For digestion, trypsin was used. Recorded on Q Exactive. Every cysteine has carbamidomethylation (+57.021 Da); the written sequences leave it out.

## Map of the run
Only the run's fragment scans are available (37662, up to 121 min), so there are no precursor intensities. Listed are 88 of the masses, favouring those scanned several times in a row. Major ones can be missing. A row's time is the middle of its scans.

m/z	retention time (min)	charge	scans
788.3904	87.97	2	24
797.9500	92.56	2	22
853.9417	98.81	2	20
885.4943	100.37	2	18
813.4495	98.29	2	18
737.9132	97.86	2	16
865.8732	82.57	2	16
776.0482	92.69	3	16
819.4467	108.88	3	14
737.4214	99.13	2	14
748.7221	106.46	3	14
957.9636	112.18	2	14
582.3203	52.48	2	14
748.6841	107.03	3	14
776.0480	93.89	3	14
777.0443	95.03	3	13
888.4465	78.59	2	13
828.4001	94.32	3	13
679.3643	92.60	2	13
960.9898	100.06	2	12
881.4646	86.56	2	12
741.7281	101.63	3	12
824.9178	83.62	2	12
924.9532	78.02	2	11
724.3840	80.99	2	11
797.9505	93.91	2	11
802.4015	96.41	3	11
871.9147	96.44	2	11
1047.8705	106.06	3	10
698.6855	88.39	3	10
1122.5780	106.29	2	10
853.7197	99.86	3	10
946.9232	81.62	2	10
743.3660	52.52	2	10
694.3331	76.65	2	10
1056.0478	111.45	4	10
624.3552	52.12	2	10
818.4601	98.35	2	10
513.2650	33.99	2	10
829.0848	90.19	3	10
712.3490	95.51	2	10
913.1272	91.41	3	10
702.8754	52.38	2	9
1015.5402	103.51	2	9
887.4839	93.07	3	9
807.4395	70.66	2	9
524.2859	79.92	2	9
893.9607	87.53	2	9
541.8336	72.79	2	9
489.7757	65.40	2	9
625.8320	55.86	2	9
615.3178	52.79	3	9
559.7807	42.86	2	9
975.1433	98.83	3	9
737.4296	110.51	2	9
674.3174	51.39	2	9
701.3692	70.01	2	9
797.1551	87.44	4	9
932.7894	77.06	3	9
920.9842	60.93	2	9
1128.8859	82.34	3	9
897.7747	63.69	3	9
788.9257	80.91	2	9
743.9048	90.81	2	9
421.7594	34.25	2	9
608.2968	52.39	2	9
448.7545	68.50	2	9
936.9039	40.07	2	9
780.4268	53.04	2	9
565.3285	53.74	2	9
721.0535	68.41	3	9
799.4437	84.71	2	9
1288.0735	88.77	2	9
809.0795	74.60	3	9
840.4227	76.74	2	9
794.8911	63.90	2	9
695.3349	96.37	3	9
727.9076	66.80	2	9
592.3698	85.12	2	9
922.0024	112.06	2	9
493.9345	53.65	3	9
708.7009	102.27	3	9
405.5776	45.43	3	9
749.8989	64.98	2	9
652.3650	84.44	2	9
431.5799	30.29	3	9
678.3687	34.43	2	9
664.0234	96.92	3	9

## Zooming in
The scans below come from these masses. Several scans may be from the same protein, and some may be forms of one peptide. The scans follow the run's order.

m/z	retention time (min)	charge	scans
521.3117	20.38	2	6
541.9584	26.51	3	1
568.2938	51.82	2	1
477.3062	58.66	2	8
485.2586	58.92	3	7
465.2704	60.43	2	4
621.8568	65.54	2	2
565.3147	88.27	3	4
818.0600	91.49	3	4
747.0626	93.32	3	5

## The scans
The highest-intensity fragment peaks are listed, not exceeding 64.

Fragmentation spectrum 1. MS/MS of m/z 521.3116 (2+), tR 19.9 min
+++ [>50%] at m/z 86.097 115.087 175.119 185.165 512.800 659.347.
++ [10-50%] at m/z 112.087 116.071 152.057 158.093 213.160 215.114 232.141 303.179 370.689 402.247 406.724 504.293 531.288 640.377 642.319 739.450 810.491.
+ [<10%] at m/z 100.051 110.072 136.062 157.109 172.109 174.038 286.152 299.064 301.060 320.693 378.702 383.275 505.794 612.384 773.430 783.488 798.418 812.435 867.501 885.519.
Interpretation: RDIAALVQR
Confidence: 0.60
Could also be: other, probability 0.40
Assigned peaks:
- 86.097: L/I immonium
- 112.087: R-NH3 immonium
- 157.109: y1-H2O
- 158.093: y1-NH3
- 175.119: y1
- 185.165: int. LV-CO
- 213.160: int. LV
- 286.152: y2-NH3
- 303.179: y2
- 320.693: b6^2+
- 402.247: y3
- 512.800: precursor-NH3^2+
- 612.384: a6
- 640.377: b6
- 739.450: b7
- 867.501: b8
- 885.519: y8

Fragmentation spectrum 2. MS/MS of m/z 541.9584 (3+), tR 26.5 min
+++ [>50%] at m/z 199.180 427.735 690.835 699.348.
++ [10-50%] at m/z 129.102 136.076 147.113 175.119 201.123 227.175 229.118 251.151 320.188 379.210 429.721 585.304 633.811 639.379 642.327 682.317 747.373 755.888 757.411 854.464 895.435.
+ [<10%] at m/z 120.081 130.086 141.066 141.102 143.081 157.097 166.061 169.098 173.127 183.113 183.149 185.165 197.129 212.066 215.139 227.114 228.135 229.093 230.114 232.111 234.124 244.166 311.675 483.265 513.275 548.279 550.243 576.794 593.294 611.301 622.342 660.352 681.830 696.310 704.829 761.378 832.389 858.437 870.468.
Interpretation: IINTNWEAIMPPPK
Confidence: 0.90
Assigned peaks:
- 129.102: y1-H2O
- 130.086: y1-NH3
- 147.113: y1
- 199.180: a2
- 227.175: b2
- 228.135: int. IN
- 244.166: y2
- 633.811: y11-NH3^2+
- 642.327: y11^2+
- 690.835: y12-NH3^2+
- 699.348: y12^2+
- 747.373: y13-NH3^2+
- 755.888: y13^2+

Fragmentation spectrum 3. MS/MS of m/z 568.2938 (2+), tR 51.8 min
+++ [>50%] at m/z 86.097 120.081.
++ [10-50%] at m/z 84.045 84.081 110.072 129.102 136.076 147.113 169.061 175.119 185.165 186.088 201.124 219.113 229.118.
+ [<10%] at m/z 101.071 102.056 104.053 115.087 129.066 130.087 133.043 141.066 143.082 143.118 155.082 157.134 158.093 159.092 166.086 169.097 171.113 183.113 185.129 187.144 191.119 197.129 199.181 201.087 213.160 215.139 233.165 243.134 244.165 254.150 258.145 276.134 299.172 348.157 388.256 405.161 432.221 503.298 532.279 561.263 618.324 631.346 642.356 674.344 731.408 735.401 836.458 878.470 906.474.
Interpretation: GAFTGAIENGAK
Confidence: 0.45
Could also be: other, probability 0.55
Assigned peaks:
- 84.045: E-H2O immonium
- 84.081: K-NH3 immonium
- 86.097: L/I immonium
- 101.071: a2
- 102.056: E immonium
- 120.081: F immonium
- 129.066: b2
- 129.102: y1-H2O
- 130.087: y1-NH3
- 147.113: y1
- 201.124: y2-NH3
- 258.145: y3-NH3
- 276.134: b3
- 618.324: b7
- 631.346: y6
Probably co-isolated: GQITFAELQK/2 at m/z 567.81, with b2 186.088, b3 299.172, y3 388.256, y6 735.401, y7 836.458

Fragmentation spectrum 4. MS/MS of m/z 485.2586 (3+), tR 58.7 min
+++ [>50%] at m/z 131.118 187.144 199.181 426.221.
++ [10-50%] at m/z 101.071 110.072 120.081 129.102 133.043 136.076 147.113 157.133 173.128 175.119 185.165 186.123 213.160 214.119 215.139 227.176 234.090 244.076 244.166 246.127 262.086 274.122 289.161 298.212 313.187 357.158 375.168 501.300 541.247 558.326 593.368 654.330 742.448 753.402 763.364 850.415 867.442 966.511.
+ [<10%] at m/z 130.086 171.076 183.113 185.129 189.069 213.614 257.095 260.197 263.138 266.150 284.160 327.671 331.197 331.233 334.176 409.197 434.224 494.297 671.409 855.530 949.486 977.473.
Interpretation: SLIDRNYSRAEK via the M+2 peak
Confidence: 0.35
Could also be: other, probability 0.65
Assigned peaks:
- 129.102: y1-H2O
- 130.086: y1-NH3
- 136.076: Y immonium
- 147.113: y1
- 173.128: a2
- 183.113: b2-H2O
- 434.224: y7^2+
- 753.402: y6
- 850.415: y7-NH3
- 867.442: y7
- 949.486: b8

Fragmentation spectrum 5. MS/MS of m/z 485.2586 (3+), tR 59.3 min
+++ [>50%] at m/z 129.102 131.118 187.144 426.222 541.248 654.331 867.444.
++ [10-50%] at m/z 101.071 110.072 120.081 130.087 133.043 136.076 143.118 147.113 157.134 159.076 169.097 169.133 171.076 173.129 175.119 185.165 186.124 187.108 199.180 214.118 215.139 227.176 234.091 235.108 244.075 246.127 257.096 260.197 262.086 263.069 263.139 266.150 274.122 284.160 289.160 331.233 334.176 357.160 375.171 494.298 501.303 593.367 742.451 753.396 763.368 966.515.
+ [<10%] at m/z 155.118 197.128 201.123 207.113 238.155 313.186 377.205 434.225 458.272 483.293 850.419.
Interpretation: SLIDRNYSRAEK via the M+2 peak
Confidence: 0.30
Could also be: SGLLSSGLTDVNYK, probability 0.05; other, probability 0.65
More than one peptide fits the precursor and some of the fragments.
Assigned peaks for the first candidate:
- 129.102: y1-H2O
- 130.087: y1-NH3
- 136.076: Y immonium
- 147.113: y1
- 173.129: a2
- 201.123: b2
- 377.205: y6^2+
- 434.225: y7^2+
- 753.396: y6
- 850.419: y7-NH3
- 867.444: y7

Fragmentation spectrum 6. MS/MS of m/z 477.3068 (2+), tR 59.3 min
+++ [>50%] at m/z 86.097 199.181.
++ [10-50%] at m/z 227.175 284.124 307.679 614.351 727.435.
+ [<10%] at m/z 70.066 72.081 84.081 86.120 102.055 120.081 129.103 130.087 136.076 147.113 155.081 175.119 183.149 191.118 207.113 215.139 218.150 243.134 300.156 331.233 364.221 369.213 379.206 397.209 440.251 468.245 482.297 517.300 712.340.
Interpretation: none found

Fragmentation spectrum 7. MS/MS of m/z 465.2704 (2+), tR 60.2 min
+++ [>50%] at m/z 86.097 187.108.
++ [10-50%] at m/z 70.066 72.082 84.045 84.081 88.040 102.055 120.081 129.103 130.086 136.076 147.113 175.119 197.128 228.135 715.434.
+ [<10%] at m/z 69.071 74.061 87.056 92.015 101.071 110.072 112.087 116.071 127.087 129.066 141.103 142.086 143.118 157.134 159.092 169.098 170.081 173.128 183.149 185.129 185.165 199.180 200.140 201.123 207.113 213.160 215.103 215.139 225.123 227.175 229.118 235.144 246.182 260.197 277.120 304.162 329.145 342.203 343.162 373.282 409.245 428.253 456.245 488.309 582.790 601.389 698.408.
Interpretation: VDNLVELK
Confidence: 0.99
Assigned peaks:
- 72.082: V immonium
- 84.045: E-H2O immonium
- 84.081: K-NH3 immonium
- 86.097: L/I immonium
- 87.056: N immonium
- 88.040: D immonium
- 102.055: E immonium
- 129.103: y1-H2O
- 130.086: y1-NH3
- 147.113: y1
- 185.165: int. LV-CO
- 187.108: a2
- 200.140: int. NL-CO
- 201.123: int. VE-CO
- 213.160: int. LV
- 215.103: b2
- 228.135: int. NL
- 229.118: int. VE
- 260.197: y2
- 329.145: b3
- 342.203: int. LVE
- 343.162: int. DNL
- 456.245: int. NLVE
- 488.309: y4
- 601.389: y5
- 698.408: y6-NH3
- 715.434: y6

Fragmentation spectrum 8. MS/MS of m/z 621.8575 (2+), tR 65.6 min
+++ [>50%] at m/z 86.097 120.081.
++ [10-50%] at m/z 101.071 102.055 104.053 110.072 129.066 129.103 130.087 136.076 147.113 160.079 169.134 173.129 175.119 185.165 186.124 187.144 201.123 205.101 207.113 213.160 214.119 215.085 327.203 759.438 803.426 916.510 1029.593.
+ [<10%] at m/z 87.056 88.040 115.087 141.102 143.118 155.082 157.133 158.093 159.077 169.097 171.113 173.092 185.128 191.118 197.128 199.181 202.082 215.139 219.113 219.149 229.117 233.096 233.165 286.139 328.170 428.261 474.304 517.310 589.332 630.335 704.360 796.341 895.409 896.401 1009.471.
Interpretation: NVLLVDDSIVR
Confidence: 0.99
Assigned peaks:
- 86.097: L/I immonium
- 87.056: a1
- 88.040: D immonium
- 158.093: y1-NH3
- 175.119: y1
- 186.124: a2
- 214.119: b2
- 327.203: b3
- 474.304: y4
- 589.332: y5
- 704.360: y6
- 803.426: y7
- 916.510: y8
- 1029.593: y9

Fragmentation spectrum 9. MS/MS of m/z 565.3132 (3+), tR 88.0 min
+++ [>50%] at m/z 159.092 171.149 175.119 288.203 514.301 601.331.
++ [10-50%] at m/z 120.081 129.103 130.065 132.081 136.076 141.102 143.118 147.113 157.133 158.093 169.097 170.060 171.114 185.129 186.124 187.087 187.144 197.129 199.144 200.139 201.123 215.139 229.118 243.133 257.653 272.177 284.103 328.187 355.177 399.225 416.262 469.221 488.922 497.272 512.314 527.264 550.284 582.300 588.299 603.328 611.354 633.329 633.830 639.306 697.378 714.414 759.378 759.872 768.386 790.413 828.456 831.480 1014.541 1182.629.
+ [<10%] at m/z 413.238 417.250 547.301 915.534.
Interpretation: no reliable match

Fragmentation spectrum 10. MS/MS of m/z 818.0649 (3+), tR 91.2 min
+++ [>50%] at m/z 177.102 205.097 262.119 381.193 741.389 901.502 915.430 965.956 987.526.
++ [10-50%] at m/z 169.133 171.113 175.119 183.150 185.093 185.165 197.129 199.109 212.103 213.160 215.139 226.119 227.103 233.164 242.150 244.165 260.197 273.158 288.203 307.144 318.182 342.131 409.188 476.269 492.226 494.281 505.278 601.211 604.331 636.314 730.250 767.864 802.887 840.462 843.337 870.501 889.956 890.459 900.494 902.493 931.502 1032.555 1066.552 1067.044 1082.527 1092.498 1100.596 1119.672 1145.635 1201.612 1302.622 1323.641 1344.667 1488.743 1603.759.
Interpretation: GFGFITPEDGGKDLFVHHSEIK + a sodium ion in place of a proton (+21.982 Da) (site open)
Confidence: 0.40
Could also be: other, probability 0.60
Assigned peaks:
- 177.102: a2
- 205.097: b2
- 260.197: y2
- 262.119: b3
- 318.182: int. GFI
- 342.131: int. PED
- 381.193: a4
- 409.188: b4
- 476.269: y4
- 915.430: y16^2+
- 965.956: y17^2+
- 1488.743: y13
- 1603.759: b15

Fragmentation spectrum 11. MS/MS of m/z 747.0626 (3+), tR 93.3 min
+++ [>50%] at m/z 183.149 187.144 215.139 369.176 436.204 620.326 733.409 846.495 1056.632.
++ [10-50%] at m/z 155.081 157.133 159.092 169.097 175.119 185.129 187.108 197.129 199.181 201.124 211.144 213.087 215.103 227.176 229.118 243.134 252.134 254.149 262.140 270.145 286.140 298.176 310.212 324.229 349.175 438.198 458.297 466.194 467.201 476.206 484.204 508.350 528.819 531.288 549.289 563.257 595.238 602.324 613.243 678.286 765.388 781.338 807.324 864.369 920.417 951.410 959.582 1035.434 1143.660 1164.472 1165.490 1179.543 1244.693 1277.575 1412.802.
Interpretation: AQLAVAGAASDPMAAAIKQIADR
Confidence: 0.50
Could also be: other, probability 0.50
Assigned peaks:
- 175.119: y1
- 528.819: y10^2+
- 602.324: y5
- 1056.632: y10

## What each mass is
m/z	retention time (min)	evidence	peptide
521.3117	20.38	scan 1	RDIAALVQR (uncertain)
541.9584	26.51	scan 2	IINTNWEAIMPPPK
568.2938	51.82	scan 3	GAFTGAIENGAK (only a guess)
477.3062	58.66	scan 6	unassigned
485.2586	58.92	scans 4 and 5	SLIDRNYSRAEK via the M+2 peak (only a guess)
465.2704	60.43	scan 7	VDNLVELK
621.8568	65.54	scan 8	NVLLVDDSIVR
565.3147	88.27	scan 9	unassigned
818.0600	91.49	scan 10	GFGFITPEDGGKDLFVHHSEIK, carrying a sodium ion in place of a proton (+21.982 Da) at an undetermined site (only a guess)
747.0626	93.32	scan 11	AQLAVAGAASDPMAAAIKQIADR (uncertain)